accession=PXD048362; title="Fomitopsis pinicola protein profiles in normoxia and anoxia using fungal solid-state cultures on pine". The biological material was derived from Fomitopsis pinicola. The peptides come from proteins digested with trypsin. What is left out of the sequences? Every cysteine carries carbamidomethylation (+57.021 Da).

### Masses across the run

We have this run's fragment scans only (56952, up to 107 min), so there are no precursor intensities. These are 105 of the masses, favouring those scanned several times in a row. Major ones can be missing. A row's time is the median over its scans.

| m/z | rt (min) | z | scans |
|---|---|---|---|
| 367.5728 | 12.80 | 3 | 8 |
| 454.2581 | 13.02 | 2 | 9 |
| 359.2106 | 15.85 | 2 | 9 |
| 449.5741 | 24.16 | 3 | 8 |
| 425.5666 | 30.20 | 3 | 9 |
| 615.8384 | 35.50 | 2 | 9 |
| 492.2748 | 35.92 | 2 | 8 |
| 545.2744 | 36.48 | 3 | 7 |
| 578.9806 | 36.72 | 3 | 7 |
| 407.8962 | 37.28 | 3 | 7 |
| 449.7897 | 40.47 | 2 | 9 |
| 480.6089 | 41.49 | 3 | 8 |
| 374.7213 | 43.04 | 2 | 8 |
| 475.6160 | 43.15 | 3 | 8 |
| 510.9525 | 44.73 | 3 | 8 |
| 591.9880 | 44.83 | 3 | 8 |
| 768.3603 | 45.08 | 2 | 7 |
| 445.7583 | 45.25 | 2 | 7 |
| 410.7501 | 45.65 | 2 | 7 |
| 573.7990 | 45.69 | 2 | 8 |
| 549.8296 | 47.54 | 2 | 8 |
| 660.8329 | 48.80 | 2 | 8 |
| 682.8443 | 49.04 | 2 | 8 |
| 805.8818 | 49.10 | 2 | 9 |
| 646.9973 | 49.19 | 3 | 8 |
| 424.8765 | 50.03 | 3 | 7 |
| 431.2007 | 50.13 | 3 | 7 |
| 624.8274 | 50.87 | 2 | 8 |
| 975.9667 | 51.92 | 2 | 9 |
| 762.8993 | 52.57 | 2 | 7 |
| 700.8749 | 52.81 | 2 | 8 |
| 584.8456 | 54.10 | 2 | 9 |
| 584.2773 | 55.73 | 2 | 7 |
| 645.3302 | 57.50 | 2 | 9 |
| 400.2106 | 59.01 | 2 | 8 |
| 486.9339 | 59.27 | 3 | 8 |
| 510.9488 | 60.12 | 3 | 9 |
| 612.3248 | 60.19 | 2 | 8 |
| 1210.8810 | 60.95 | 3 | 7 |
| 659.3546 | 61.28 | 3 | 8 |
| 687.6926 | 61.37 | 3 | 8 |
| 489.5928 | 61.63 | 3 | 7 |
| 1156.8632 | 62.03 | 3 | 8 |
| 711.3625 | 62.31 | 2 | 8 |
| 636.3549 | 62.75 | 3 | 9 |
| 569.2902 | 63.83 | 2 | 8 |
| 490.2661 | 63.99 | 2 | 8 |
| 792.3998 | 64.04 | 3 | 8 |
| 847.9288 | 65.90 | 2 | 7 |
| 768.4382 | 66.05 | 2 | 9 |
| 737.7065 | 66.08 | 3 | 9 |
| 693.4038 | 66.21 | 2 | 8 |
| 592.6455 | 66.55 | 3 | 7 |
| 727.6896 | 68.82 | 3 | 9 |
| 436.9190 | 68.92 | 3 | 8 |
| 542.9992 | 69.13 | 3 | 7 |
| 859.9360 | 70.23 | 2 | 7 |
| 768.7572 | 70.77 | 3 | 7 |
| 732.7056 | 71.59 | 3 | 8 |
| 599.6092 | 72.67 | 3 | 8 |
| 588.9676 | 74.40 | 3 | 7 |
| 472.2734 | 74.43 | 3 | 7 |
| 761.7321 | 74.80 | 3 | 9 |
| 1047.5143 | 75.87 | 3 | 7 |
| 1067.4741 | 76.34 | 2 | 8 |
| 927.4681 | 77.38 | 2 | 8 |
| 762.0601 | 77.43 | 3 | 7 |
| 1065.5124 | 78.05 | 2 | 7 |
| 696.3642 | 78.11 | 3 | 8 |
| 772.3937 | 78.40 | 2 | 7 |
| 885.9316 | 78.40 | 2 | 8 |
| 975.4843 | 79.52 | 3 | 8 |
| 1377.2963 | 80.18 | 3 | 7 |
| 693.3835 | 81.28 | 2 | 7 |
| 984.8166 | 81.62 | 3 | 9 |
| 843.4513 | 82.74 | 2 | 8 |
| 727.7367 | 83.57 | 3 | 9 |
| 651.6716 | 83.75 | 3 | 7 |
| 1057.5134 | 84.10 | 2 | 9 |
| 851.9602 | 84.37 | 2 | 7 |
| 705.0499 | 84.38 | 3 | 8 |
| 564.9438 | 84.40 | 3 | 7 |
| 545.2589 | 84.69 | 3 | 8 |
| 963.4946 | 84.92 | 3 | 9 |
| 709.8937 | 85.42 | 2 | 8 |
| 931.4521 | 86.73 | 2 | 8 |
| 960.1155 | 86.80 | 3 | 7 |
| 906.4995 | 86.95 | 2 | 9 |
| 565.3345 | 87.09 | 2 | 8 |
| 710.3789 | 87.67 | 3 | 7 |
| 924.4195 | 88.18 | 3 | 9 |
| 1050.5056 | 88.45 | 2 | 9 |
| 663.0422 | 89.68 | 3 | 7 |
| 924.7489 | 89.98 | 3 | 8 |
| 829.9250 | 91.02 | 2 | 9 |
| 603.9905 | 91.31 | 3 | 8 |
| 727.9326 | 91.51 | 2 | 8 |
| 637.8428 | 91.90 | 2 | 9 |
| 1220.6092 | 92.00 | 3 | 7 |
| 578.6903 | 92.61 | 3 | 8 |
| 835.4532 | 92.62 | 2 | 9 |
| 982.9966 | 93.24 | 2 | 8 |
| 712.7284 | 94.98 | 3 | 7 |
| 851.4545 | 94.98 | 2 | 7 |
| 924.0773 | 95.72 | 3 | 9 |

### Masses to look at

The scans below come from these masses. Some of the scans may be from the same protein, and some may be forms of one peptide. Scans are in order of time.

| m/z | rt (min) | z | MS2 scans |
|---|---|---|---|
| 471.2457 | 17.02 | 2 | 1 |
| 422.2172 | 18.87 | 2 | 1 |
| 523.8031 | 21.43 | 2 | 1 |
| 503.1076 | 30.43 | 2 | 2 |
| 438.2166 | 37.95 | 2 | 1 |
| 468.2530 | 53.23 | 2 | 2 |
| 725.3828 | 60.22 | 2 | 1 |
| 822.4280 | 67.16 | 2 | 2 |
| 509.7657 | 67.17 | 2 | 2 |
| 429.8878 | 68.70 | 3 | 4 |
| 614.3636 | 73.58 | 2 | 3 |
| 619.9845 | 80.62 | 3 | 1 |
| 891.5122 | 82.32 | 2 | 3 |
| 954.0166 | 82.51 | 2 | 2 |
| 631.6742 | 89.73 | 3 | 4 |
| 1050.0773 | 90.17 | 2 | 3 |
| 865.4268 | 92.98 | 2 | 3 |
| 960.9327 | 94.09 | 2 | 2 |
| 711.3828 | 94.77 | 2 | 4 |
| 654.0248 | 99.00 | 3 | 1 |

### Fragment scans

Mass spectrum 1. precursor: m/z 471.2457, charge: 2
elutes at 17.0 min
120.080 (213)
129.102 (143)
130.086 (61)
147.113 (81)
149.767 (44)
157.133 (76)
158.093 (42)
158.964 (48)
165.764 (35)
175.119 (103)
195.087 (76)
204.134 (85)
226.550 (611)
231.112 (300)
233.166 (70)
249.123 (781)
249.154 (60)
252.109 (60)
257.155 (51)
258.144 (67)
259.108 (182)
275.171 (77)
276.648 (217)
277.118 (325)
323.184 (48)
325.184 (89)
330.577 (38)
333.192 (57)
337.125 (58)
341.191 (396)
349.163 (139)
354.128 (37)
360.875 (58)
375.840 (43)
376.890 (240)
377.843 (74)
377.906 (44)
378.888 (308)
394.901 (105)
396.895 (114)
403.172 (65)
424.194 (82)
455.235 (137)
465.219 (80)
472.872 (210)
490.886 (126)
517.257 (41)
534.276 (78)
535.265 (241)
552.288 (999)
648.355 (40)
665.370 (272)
Sequences that fit:
1) EFLPNHGK (prob. 99%)
From: FAD/NAD-binding domain-containing protein (FOMPIDRAFT_161661, S8FBB3, Fomitopsis schrenkii)
Marked peaks:
Imm-F 120.08
y(1)-H2O 129.10
y(1)-NH3 130.09
y(1) 147.11
internal HG 195.09
y(2) 204.13
a(2) 249.12
internal NH 252.11
b(2)-H2O 259.11
y(5)++ 276.65
b(2) 277.12
y(3)-H2O 323.18
internal LPN 325.18
y(6)++ 333.19
y(3) 341.19
internal PNH 349.16
y(4) 455.24
y(5)-NH3 535.27
y(5) 552.29
y(6) 665.37

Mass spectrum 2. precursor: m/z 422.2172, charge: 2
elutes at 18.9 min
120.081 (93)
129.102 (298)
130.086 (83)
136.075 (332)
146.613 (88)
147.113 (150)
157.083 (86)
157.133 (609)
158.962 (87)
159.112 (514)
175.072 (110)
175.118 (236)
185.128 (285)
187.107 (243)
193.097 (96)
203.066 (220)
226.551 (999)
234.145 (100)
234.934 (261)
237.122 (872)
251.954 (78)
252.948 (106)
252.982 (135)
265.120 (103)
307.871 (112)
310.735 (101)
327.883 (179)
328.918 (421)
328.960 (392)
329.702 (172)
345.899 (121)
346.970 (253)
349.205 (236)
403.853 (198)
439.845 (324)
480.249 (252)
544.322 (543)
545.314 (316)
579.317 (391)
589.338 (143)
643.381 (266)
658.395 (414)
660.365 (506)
Sequences that fit:
1) TYVMTTK (prob. 75%)
From: FAD/NAD-binding domain-containing protein (FOMPIDRAFT_161661, S8FBB3, Fomitopsis schrenkii), if the peptide is right
Marked peaks:
y(1)-H2O 129.10
y(1)-NH3 130.09
Imm-Y 136.08
y(1) 147.11
a(2) 237.12
b(2) 265.12
y(3) 349.21
y(4) 480.25
y(5) 579.32

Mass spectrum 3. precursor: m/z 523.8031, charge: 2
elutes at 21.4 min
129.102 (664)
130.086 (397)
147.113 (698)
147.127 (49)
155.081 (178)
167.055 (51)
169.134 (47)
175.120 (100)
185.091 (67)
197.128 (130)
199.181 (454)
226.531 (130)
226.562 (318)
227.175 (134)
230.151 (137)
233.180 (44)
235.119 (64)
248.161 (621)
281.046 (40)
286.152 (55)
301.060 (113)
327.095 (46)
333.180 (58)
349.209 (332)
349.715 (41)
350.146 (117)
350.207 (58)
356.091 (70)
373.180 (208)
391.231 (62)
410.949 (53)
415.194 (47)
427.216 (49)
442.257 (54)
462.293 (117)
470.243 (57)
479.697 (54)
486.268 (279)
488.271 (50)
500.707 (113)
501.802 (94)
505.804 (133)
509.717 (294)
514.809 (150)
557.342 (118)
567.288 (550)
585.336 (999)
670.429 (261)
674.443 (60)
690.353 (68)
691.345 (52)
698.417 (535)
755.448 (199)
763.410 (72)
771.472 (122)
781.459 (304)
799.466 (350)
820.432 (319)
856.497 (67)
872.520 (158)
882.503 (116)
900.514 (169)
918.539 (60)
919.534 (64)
Sequences that fit:
1) LLGPVPHDAK (prob. 99%)
From: Mitochondrial carrier protein (FOMPIDRAFT_1023356, S8E8D5, Fomitopsis schrenkii)
Marked peaks:
y(1)-H2O 129.10
y(1)-NH3 130.09
y(1) 147.11
a(2) 199.18
b(2) 227.18
y(3) 333.18
internal PHD 350.15
y(5) 567.29
y(7) 763.41
y(8) 820.43

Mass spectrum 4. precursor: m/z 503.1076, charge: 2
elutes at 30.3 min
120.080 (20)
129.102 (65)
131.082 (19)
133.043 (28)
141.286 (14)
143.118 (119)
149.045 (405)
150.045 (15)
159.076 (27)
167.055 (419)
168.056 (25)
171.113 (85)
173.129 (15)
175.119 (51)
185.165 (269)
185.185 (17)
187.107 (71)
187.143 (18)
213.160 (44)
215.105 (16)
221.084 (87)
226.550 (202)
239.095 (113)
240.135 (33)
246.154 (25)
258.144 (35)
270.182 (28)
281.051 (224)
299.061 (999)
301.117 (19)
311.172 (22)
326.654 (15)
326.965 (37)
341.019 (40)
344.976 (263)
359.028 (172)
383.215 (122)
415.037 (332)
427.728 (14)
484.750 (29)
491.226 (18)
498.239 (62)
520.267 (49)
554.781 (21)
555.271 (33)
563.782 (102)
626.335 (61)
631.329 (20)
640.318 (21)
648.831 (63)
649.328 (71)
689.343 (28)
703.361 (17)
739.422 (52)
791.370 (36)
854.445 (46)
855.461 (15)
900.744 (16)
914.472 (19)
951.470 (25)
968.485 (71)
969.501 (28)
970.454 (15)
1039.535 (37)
Sequences that fit: none found
Several fragments fit a peptide of similar m/z: VIGLSANDLKDHAR, 3+, precursor 503.61. Ions: y(1) 175.12, b(2) 213.16, y(2) 246.15, b(3) 270.18, y(3) 383.22, y(4) 498.24, y(5) 626.34, y(6) 739.42, y(7) 854.45, y(8) 968.49, y(9) 1039.54

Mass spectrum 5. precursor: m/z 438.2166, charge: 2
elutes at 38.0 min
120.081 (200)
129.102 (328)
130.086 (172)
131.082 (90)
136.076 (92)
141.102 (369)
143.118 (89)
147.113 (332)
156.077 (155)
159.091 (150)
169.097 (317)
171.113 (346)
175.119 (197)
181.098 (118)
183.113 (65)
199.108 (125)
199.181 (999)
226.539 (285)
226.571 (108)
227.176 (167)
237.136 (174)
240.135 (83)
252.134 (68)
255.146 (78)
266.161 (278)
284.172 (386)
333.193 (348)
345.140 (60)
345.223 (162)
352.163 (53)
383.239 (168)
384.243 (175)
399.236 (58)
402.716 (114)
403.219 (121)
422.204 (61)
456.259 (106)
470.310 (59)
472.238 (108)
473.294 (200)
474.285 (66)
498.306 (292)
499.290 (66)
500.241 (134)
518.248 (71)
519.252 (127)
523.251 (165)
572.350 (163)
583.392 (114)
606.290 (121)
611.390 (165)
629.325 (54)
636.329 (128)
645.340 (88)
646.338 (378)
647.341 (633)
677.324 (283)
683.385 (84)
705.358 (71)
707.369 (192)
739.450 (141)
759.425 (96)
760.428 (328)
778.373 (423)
Sequences that fit:
1) PTASGEWK (prob. 99%)
From: FAD/NAD-binding domain-containing protein (FOMPIDRAFT_161661, S8FBB3, Fomitopsis schrenkii)
Marked peaks:
y(1)-H2O 129.10
y(1)-NH3 130.09
y(1) 147.11
Imm-W 159.09
a(2) 171.11
b(2)-H2O 181.10
b(2) 199.11
b(3)-H2O 252.13
y(2) 333.19
internal ASGE 345.14
y(4) 519.25
y(5) 606.29
y(6) 677.32
y(7) 778.37

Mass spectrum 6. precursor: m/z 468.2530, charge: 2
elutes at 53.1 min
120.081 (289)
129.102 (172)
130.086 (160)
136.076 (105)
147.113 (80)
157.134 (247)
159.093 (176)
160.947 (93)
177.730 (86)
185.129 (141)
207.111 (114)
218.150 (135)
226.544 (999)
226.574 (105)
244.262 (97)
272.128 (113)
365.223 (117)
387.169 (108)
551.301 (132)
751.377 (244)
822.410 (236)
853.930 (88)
Sequences that fit:
1) IAAEWFAK (prob. 99%)
From: FAD/NAD-binding domain-containing protein (FOMPIDRAFT_161661, S8FBB3, Fomitopsis schrenkii)
Marked peaks:
Imm-F 120.08
y(1)-H2O 129.10
y(1)-NH3 130.09
y(1) 147.11
a(2) 157.13
Imm-W 159.09
b(2) 185.13
y(2) 218.15
y(3) 365.22
internal AEW 387.17
y(4) 551.30
y(6) 751.38
y(7) 822.41

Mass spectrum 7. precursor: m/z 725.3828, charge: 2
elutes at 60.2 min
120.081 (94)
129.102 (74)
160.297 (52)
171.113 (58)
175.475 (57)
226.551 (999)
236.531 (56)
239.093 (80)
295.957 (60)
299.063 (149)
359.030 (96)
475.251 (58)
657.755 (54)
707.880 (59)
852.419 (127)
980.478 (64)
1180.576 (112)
Sequences that fit:
1) LGVSLQADYDLQK (prob. 90%)
From: FAD/NAD-binding domain-containing protein (FOMPIDRAFT_161661, S8FBB3, Fomitopsis schrenkii)
Marked peaks:
y(1)-H2O 129.10
b(2) 171.11
y(7) 852.42
y(8) 980.48
y(10) 1180.58

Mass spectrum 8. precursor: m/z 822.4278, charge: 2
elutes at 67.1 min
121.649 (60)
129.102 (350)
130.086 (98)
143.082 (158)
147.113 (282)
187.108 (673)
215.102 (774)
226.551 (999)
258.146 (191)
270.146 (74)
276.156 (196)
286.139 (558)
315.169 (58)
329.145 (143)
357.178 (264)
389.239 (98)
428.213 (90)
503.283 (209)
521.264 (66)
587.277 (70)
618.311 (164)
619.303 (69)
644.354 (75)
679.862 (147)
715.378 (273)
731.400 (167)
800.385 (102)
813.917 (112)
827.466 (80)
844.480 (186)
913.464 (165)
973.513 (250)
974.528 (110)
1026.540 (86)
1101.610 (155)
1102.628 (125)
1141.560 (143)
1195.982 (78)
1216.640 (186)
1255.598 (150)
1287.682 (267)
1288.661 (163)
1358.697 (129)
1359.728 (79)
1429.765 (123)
Sequences that fit:
1) DVAAADKELLDNLEK (prob. 99%)
From: FAD/NAD-binding domain-containing protein (FOMPIDRAFT_161661, S8FBB3, Fomitopsis schrenkii)
Marked peaks:
y(1)-H2O 129.10
y(1)-NH3 130.09
internal AA 143.08
y(1) 147.11
a(2) 187.11
b(2) 215.10
a(3) 258.15
y(2) 276.16
b(3) 286.14
internal ADK 315.17
internal AAAD 329.15
b(4) 357.18
y(3) 389.24
b(5) 428.21
y(4) 503.28
y(5) 618.31
b(12)-H2O++ 619.30
y(11)++ 644.35
y(12)++ 679.86
y(13)++ 715.38
y(6) 731.40
b(8) 800.39
p-NH3++ 813.92
y(7)-NH3 827.47
y(7) 844.48
b(9) 913.46
y(8) 973.51
b(10) 1026.54
y(9) 1101.61
b(11) 1141.56
y(10) 1216.64
b(12) 1255.60
y(11) 1287.68
y(12) 1358.70
y(13) 1429.77

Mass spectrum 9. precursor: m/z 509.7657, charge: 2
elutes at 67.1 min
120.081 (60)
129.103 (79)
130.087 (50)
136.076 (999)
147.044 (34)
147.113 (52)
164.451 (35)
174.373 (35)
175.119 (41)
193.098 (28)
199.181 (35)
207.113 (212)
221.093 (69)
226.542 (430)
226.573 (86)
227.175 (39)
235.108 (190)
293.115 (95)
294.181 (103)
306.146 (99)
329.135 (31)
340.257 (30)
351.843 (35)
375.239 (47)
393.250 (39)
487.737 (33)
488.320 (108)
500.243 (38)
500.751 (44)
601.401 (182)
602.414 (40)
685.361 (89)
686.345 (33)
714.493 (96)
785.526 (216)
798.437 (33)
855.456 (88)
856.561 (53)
Sequences that fit:
1) YGLYEVFK (prob. 99%)
From: Mitochondrial carrier protein (FOMPIDRAFT_1023356, S8E8D5, Fomitopsis schrenkii)
Marked peaks:
Imm-F 120.08
y(1)-H2O 129.10
y(1)-NH3 130.09
Imm-Y 136.08
y(1) 147.11
a(2) 193.10
b(2) 221.09
internal YE 293.12
y(2) 294.18
y(3) 393.25
y(5) 685.36
y(6) 798.44
y(7) 855.46
Likely also present: YAALLIISR, 2+, precursor 510.32. Ions: y(1) 175.12, b(2) 235.11, b(3) 306.15, y(3) 375.24, y(4) 488.32, y(5) 601.40, y(6) 714.49, y(7) 785.53, y(8) 856.56

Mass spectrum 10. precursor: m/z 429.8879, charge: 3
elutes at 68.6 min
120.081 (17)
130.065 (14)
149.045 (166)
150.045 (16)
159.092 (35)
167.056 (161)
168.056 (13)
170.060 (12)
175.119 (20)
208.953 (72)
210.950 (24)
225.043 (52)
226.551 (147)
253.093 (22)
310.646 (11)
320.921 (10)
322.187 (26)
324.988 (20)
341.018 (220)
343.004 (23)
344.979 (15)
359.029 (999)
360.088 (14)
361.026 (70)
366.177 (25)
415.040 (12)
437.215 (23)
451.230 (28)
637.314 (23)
Sequences that fit:
1) DHLALTWEFR (prob. 90%)
From: FAD/NAD-binding domain-containing protein (FOMPIDRAFT_161661, S8FBB3, Fomitopsis schrenkii)
Marked peaks:
Imm-F 120.08
Imm-W 159.09
y(1) 175.12
b(2) 253.09
y(4)-NH3++ 310.65
y(2) 322.19
b(3) 366.18
b(4) 437.22
y(3) 451.23
y(4) 637.31

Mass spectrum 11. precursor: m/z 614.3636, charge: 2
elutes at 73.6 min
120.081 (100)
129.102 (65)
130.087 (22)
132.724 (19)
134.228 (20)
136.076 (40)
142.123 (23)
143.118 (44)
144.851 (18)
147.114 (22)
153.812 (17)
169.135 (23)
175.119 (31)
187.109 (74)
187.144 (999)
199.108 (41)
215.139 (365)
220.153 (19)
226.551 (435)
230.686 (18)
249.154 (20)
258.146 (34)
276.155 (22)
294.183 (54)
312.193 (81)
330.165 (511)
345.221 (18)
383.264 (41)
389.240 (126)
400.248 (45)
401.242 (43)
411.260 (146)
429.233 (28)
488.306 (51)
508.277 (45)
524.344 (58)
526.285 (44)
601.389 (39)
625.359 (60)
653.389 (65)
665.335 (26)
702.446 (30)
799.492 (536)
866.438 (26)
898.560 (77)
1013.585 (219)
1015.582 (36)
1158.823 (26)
Sequences that fit:
1) TLDVPTLVLEK (prob. 99%)
From: FAD/NAD-binding domain-containing protein (FOMPIDRAFT_161661, S8FBB3, Fomitopsis schrenkii)
Marked peaks:
y(1)-H2O 129.10
y(1)-NH3 130.09
y(1) 147.11
a(2) 187.14
internal PT 199.11
b(2) 215.14
y(2)-H2O 258.15
y(2) 276.16
internal PTL-H2O 294.18
internal PTL 312.19
b(3) 330.17
y(3) 389.24
y(7)++ 400.25
a(4) 401.24
internal VPTL 411.26
b(4) 429.23
y(4) 488.31
b(5)-H2O 508.28
internal PTLVL 524.34
b(5) 526.29
y(5) 601.39
internal PTLVLE 653.39
y(6) 702.45
y(7) 799.49
y(8) 898.56
y(9) 1013.59

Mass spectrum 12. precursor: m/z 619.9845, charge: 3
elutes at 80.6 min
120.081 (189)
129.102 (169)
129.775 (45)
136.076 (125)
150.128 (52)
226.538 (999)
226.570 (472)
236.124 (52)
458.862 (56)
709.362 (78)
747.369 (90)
Sequences that fit:
1) KFLDDQLAAFDFSNVK (prob. 60%)
From: FAD/NAD-binding domain-containing protein (FOMPIDRAFT_161661, S8FBB3, Fomitopsis schrenkii), if the peptide is right
Marked peaks:
Imm-F 120.08
y(1)-H2O 129.10
y(6) 709.36
b(6) 747.37

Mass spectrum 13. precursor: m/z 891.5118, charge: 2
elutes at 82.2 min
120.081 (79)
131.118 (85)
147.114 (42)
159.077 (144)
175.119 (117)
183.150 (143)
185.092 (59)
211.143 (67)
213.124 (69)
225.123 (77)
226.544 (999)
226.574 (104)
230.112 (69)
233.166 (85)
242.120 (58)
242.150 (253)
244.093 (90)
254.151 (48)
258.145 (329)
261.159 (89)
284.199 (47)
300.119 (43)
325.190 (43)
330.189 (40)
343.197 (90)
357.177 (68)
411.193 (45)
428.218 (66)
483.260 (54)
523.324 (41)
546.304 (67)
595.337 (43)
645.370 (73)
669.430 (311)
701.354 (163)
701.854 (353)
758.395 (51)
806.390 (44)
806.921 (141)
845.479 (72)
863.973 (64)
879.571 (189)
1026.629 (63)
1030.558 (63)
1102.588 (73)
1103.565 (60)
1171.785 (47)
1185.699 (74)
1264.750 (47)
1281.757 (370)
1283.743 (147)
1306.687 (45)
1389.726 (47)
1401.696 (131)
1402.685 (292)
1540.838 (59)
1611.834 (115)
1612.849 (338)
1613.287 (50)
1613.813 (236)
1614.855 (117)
Sequences that fit:
1) IQTSAPGTFPIPIGAALK (prob. 90%)
From: Mitochondrial carrier protein (FOMPIDRAFT_1023356, S8E8D5, Fomitopsis schrenkii)
Marked peaks:
Imm-F 120.08
y(1) 147.11
b(2)-NH3 225.12
b(2) 242.15
b(3)-H2O 325.19
b(3) 343.20
internal TSAP 357.18
b(5)-H2O 483.26
internal PIGAAL 523.32
y(7) 669.43
y(9) 879.57
y(10) 1026.63
y(13)-NH3 1264.75
y(13) 1281.76
b(13)-NH3 1306.69

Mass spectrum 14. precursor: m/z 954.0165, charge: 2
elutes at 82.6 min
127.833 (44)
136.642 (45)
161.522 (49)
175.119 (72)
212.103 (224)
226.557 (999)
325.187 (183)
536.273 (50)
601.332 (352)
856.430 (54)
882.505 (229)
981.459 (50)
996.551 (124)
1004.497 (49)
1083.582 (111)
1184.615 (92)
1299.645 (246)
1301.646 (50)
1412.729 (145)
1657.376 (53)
Sequences that fit:
1) AVPNLLDTSNPALPTLDR (prob. 90%)
From: FAD/NAD-binding domain-containing protein (FOMPIDRAFT_161661, S8FBB3, Fomitopsis schrenkii)
Marked peaks:
y(1) 175.12
internal PN 212.10
internal PNL 325.19
y(5) 601.33
y(8) 882.51
y(9) 996.55
y(10) 1083.58
y(11) 1184.62
y(12) 1299.65
y(13) 1412.73

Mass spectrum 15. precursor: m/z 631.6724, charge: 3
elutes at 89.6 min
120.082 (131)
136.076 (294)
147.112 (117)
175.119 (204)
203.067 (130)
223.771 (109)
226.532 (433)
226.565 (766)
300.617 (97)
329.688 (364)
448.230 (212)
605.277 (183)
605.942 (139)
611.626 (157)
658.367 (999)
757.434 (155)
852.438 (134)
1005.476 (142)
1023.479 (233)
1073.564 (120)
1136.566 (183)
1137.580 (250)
Sequences that fit:
1) VDTRYPFGSLVPLWSR (prob. 90%)
From: Mitochondrial carrier protein (FOMPIDRAFT_1023356, S8E8D5, Fomitopsis schrenkii)
Marked peaks:
Imm-F 120.08
Imm-Y 136.08
y(1) 175.12
y(5)++ 329.69
y(3) 448.23
y(5) 658.37
y(6) 757.43
b(9)-H2O 1005.48
b(9) 1023.48
b(10) 1136.57

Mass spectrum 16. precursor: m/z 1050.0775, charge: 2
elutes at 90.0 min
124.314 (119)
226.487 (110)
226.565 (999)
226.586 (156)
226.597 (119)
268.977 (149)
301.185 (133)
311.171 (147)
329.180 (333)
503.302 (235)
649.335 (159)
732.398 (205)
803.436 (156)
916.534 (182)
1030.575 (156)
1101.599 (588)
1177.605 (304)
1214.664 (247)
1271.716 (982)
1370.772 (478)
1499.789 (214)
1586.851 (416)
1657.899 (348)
Sequences that fit:
1) SLGAIASEVGIANLATQGLGTR (prob. 99%)
From: Mitochondrial carrier protein (FOMPIDRAFT_1023356, S8E8D5, Fomitopsis schrenkii)
Marked peaks:
a(4) 301.19
b(4)-H2O 311.17
b(4) 329.18
y(5) 503.30
y(7) 732.40
y(8) 803.44
y(9) 916.53
y(10) 1030.58
y(11) 1101.60
y(12) 1214.66
y(13) 1271.72
y(14) 1370.77
y(15) 1499.79
y(16) 1586.85
y(17) 1657.90

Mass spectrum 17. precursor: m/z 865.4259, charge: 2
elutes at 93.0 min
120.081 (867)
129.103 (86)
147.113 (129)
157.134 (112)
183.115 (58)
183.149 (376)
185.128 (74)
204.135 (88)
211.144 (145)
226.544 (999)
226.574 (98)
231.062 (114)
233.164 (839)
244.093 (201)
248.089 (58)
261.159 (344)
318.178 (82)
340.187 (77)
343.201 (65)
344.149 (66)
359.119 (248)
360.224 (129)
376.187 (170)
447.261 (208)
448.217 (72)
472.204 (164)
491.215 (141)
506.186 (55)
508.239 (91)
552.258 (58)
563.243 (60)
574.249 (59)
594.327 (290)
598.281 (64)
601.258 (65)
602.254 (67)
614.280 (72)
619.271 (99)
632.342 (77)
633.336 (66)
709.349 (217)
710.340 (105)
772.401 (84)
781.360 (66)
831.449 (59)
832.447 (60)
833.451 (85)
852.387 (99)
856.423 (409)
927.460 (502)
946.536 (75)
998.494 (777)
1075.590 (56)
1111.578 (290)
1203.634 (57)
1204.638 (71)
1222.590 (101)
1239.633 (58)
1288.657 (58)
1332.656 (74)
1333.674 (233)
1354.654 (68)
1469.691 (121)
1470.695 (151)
Sequences that fit:
1) FLDDQLAAFDFSNVK (prob. 99%)
From: FAD/NAD-binding domain-containing protein (FOMPIDRAFT_161661, S8FBB3, Fomitopsis schrenkii)
Marked peaks:
Imm-F 120.08
y(1)-H2O 129.10
y(1) 147.11
internal LA-CO 157.13
internal LA 185.13
internal DD 231.06
a(2) 233.16
internal DQ 244.09
b(2) 261.16
y(3)-NH3 343.20
internal DDQ 359.12
y(3) 360.22
b(3) 376.19
y(4) 447.26
internal FSNV 448.22
internal LDDQ 472.20
b(4) 491.22
y(5) 594.33
b(5)-H2O 601.26
b(5)-NH3 602.25
b(5) 619.27
y(6) 709.35
y(7) 856.42
y(8) 927.46
y(9) 998.49
y(10) 1111.58
y(11)-NH3 1222.59
y(11) 1239.63
y(12) 1354.65
y(13) 1469.69
y(13) 13C 1470.70

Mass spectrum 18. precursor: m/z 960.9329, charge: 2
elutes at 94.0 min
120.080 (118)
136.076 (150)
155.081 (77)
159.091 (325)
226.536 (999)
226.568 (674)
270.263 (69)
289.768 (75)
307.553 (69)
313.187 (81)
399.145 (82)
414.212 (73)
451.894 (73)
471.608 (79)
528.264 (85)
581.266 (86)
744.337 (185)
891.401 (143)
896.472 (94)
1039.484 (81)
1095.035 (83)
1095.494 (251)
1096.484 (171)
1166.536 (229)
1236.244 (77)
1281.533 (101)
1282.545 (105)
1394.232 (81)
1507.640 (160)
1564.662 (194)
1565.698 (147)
Sequences that fit:
1) LGWGPEDAGFFYSSMTR (prob. 99%)
From: FAD/NAD-binding domain-containing protein (FOMPIDRAFT_161661, S8FBB3, Fomitopsis schrenkii)
Marked peaks:
Imm-F 120.08
Imm-Y 136.08
Imm-W 159.09
b(4) 414.21
y(5) 581.27
y(6) 744.34
y(7) 891.40
y(9) 1095.49
y(10) 1166.54
y(11) 1281.53
y(11) 13C 1282.55
y(13) 1507.64
y(14) 1564.66

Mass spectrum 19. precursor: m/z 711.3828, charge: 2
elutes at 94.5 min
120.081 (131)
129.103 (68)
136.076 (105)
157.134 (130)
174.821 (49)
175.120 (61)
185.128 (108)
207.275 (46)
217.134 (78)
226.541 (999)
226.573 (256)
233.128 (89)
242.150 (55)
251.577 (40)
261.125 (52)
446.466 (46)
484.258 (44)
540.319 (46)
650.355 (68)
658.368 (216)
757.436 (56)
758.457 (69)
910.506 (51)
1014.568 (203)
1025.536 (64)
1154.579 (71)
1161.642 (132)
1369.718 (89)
Relative to scan 15, the neutral mass is about 471.24 Da lighter. Shared peaks include scan 15's y(1), y(5) and y(6).
Sequences that fit:
1) YPFGSLVPLWSR (prob. 90%)
From: Mitochondrial carrier protein (FOMPIDRAFT_1023356, S8E8D5, Fomitopsis schrenkii)
Marked peaks:
Imm-F 120.08
Imm-Y 136.08
y(1) 175.12
a(2) 233.13
b(2) 261.13
internal PLWS 484.26
y(5) 658.37
y(6) 757.44
y(9) 1014.57
y(10) 1161.64

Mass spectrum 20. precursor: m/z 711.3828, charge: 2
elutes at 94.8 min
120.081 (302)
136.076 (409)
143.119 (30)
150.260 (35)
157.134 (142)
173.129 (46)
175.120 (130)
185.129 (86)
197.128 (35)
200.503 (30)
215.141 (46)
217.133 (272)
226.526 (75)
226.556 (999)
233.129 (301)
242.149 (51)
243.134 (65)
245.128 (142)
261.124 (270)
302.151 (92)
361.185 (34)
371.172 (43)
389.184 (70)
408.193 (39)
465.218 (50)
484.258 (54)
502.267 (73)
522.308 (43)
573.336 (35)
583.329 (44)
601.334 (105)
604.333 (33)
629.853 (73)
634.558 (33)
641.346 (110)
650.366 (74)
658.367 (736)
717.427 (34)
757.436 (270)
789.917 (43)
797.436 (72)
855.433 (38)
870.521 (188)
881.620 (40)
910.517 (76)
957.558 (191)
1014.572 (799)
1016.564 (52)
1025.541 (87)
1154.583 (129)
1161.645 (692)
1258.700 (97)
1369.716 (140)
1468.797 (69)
Same precursor as scan 19 and at about the same time. Recurring here: that scan's b(2), y(1), y(5), y(6), y(9) and y(10).
Sequences that fit:
1) YPFGSLVPLWSR (prob. 99%)
From: Mitochondrial carrier protein (FOMPIDRAFT_1023356, S8E8D5, Fomitopsis schrenkii)
Marked peaks:
Imm-F 120.08
Imm-Y 136.08
y(1) 175.12
internal VP 197.13
a(2) 233.13
y(2)-NH3 245.13
b(2) 261.12
internal PFG 302.15
internal PFGS 389.18
b(3) 408.19
b(4) 465.22
internal PLWS 484.26
internal PFGSL 502.27
internal PFGSLV 601.33
y(11)++ 629.85
y(5)-NH3 641.35
y(5) 658.37
y(6) 757.44
y(7) 870.52
y(8) 957.56
y(9) 1014.57
y(10) 1161.65
y(11) 1258.70

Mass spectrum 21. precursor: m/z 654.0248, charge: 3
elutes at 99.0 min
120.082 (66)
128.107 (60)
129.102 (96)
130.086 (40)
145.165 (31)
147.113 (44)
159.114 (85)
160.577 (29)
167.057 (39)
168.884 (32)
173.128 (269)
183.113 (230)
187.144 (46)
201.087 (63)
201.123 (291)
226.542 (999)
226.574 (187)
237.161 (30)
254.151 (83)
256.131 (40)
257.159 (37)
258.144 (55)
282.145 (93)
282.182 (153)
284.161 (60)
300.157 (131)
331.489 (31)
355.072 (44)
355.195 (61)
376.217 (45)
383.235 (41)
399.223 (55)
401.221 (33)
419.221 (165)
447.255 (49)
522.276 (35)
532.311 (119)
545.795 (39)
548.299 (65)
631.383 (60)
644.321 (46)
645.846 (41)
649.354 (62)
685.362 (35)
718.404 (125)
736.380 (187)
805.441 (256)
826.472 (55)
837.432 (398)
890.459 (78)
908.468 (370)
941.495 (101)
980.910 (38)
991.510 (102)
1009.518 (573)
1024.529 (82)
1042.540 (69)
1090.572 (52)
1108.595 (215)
Sequences that fit:
1) [Acetyl]-ASVVDKLADTLSSVLGSQK (prob. 99%)
From: FAD/NAD-binding domain-containing protein (FOMPIDRAFT_161661, S8FBB3, Fomitopsis schrenkii)
Marked peaks:
y(1)-H2O 129.10
y(1)-NH3 130.09
y(1) 147.11
b(2) 201.09
y(2)-H2O 257.16
y(2)-NH3 258.14
b(3)-H2O 282.15
b(3) 300.16
b(4) 399.22
y(4)-H2O 401.22
y(4) 419.22
y(5) 532.31
y(6) 631.38
y(7) 718.40
y(8) 805.44
b(8) 826.47
b(9) 941.50
b(10)-H2O 1024.53
b(10) 1042.54

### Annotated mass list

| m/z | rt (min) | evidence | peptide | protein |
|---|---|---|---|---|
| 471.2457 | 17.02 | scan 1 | EFLPNHGK | FAD/NAD-binding domain-containing protein (S8FBB3) |
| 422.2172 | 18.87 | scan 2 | TYVMTTK (uncertain) | FAD/NAD-binding domain-containing protein (S8FBB3), if the peptide is right |
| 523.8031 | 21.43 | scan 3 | LLGPVPHDAK | Mitochondrial carrier protein (S8E8D5) |
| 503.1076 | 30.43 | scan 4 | unlabelled | - |
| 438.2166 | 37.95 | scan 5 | PTASGEWK | FAD/NAD-binding domain-containing protein (S8FBB3) |
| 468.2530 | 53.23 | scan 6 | IAAEWFAK | FAD/NAD-binding domain-containing protein (S8FBB3) |
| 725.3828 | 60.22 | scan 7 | LGVSLQADYDLQK | FAD/NAD-binding domain-containing protein (S8FBB3) |
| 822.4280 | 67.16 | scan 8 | DVAAADKELLDNLEK | FAD/NAD-binding domain-containing protein (S8FBB3) |
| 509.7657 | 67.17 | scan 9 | YGLYEVFK | Mitochondrial carrier protein (S8E8D5) |
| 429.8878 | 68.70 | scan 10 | DHLALTWEFR | FAD/NAD-binding domain-containing protein (S8FBB3) |
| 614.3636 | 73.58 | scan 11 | TLDVPTLVLEK | FAD/NAD-binding domain-containing protein (S8FBB3) |
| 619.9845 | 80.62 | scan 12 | KFLDDQLAAFDFSNVK (uncertain) | FAD/NAD-binding domain-containing protein (S8FBB3), if the peptide is right |
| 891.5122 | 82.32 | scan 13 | IQTSAPGTFPIPIGAALK | Mitochondrial carrier protein (S8E8D5) |
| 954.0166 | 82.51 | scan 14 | AVPNLLDTSNPALPTLDR | FAD/NAD-binding domain-containing protein (S8FBB3) |
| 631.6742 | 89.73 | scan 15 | VDTRYPFGSLVPLWSR | Mitochondrial carrier protein (S8E8D5) |
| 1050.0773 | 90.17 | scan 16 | SLGAIASEVGIANLATQGLGTR | Mitochondrial carrier protein (S8E8D5) |
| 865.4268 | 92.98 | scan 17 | FLDDQLAAFDFSNVK | FAD/NAD-binding domain-containing protein (S8FBB3) |
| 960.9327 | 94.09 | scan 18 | LGWGPEDAGFFYSSMTR | FAD/NAD-binding domain-containing protein (S8FBB3) |
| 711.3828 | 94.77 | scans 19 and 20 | YPFGSLVPLWSR | Mitochondrial carrier protein (S8E8D5) |
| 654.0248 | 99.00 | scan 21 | [Acetyl]-ASVVDKLADTLSSVLGSQK | FAD/NAD-binding domain-containing protein (S8FBB3) |

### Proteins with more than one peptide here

- Scans 1, 5, 6, 7, 8, 10, 11, 14, 17, 18 and 21: 11 peptides of FAD/NAD-binding domain-containing protein (FOMPIDRAFT_161661, S8FBB3, Fomitopsis schrenkii). These scans cover residues 2-59, 84-93, 104-118, 157-164, 187-194, 230-240, 458-472 and 477-493 of its 625 residues. Scans 2 and 12 may belong here too.
- Scans 3, 9, 13, 15, 16, 19 and 20: 6 peptides of Mitochondrial carrier protein (FOMPIDRAFT_1023356, S8E8D5, Fomitopsis schrenkii). These scans cover residues 14-23, 98-105, 150-167, 174-189 and 263-284 of its 314 residues.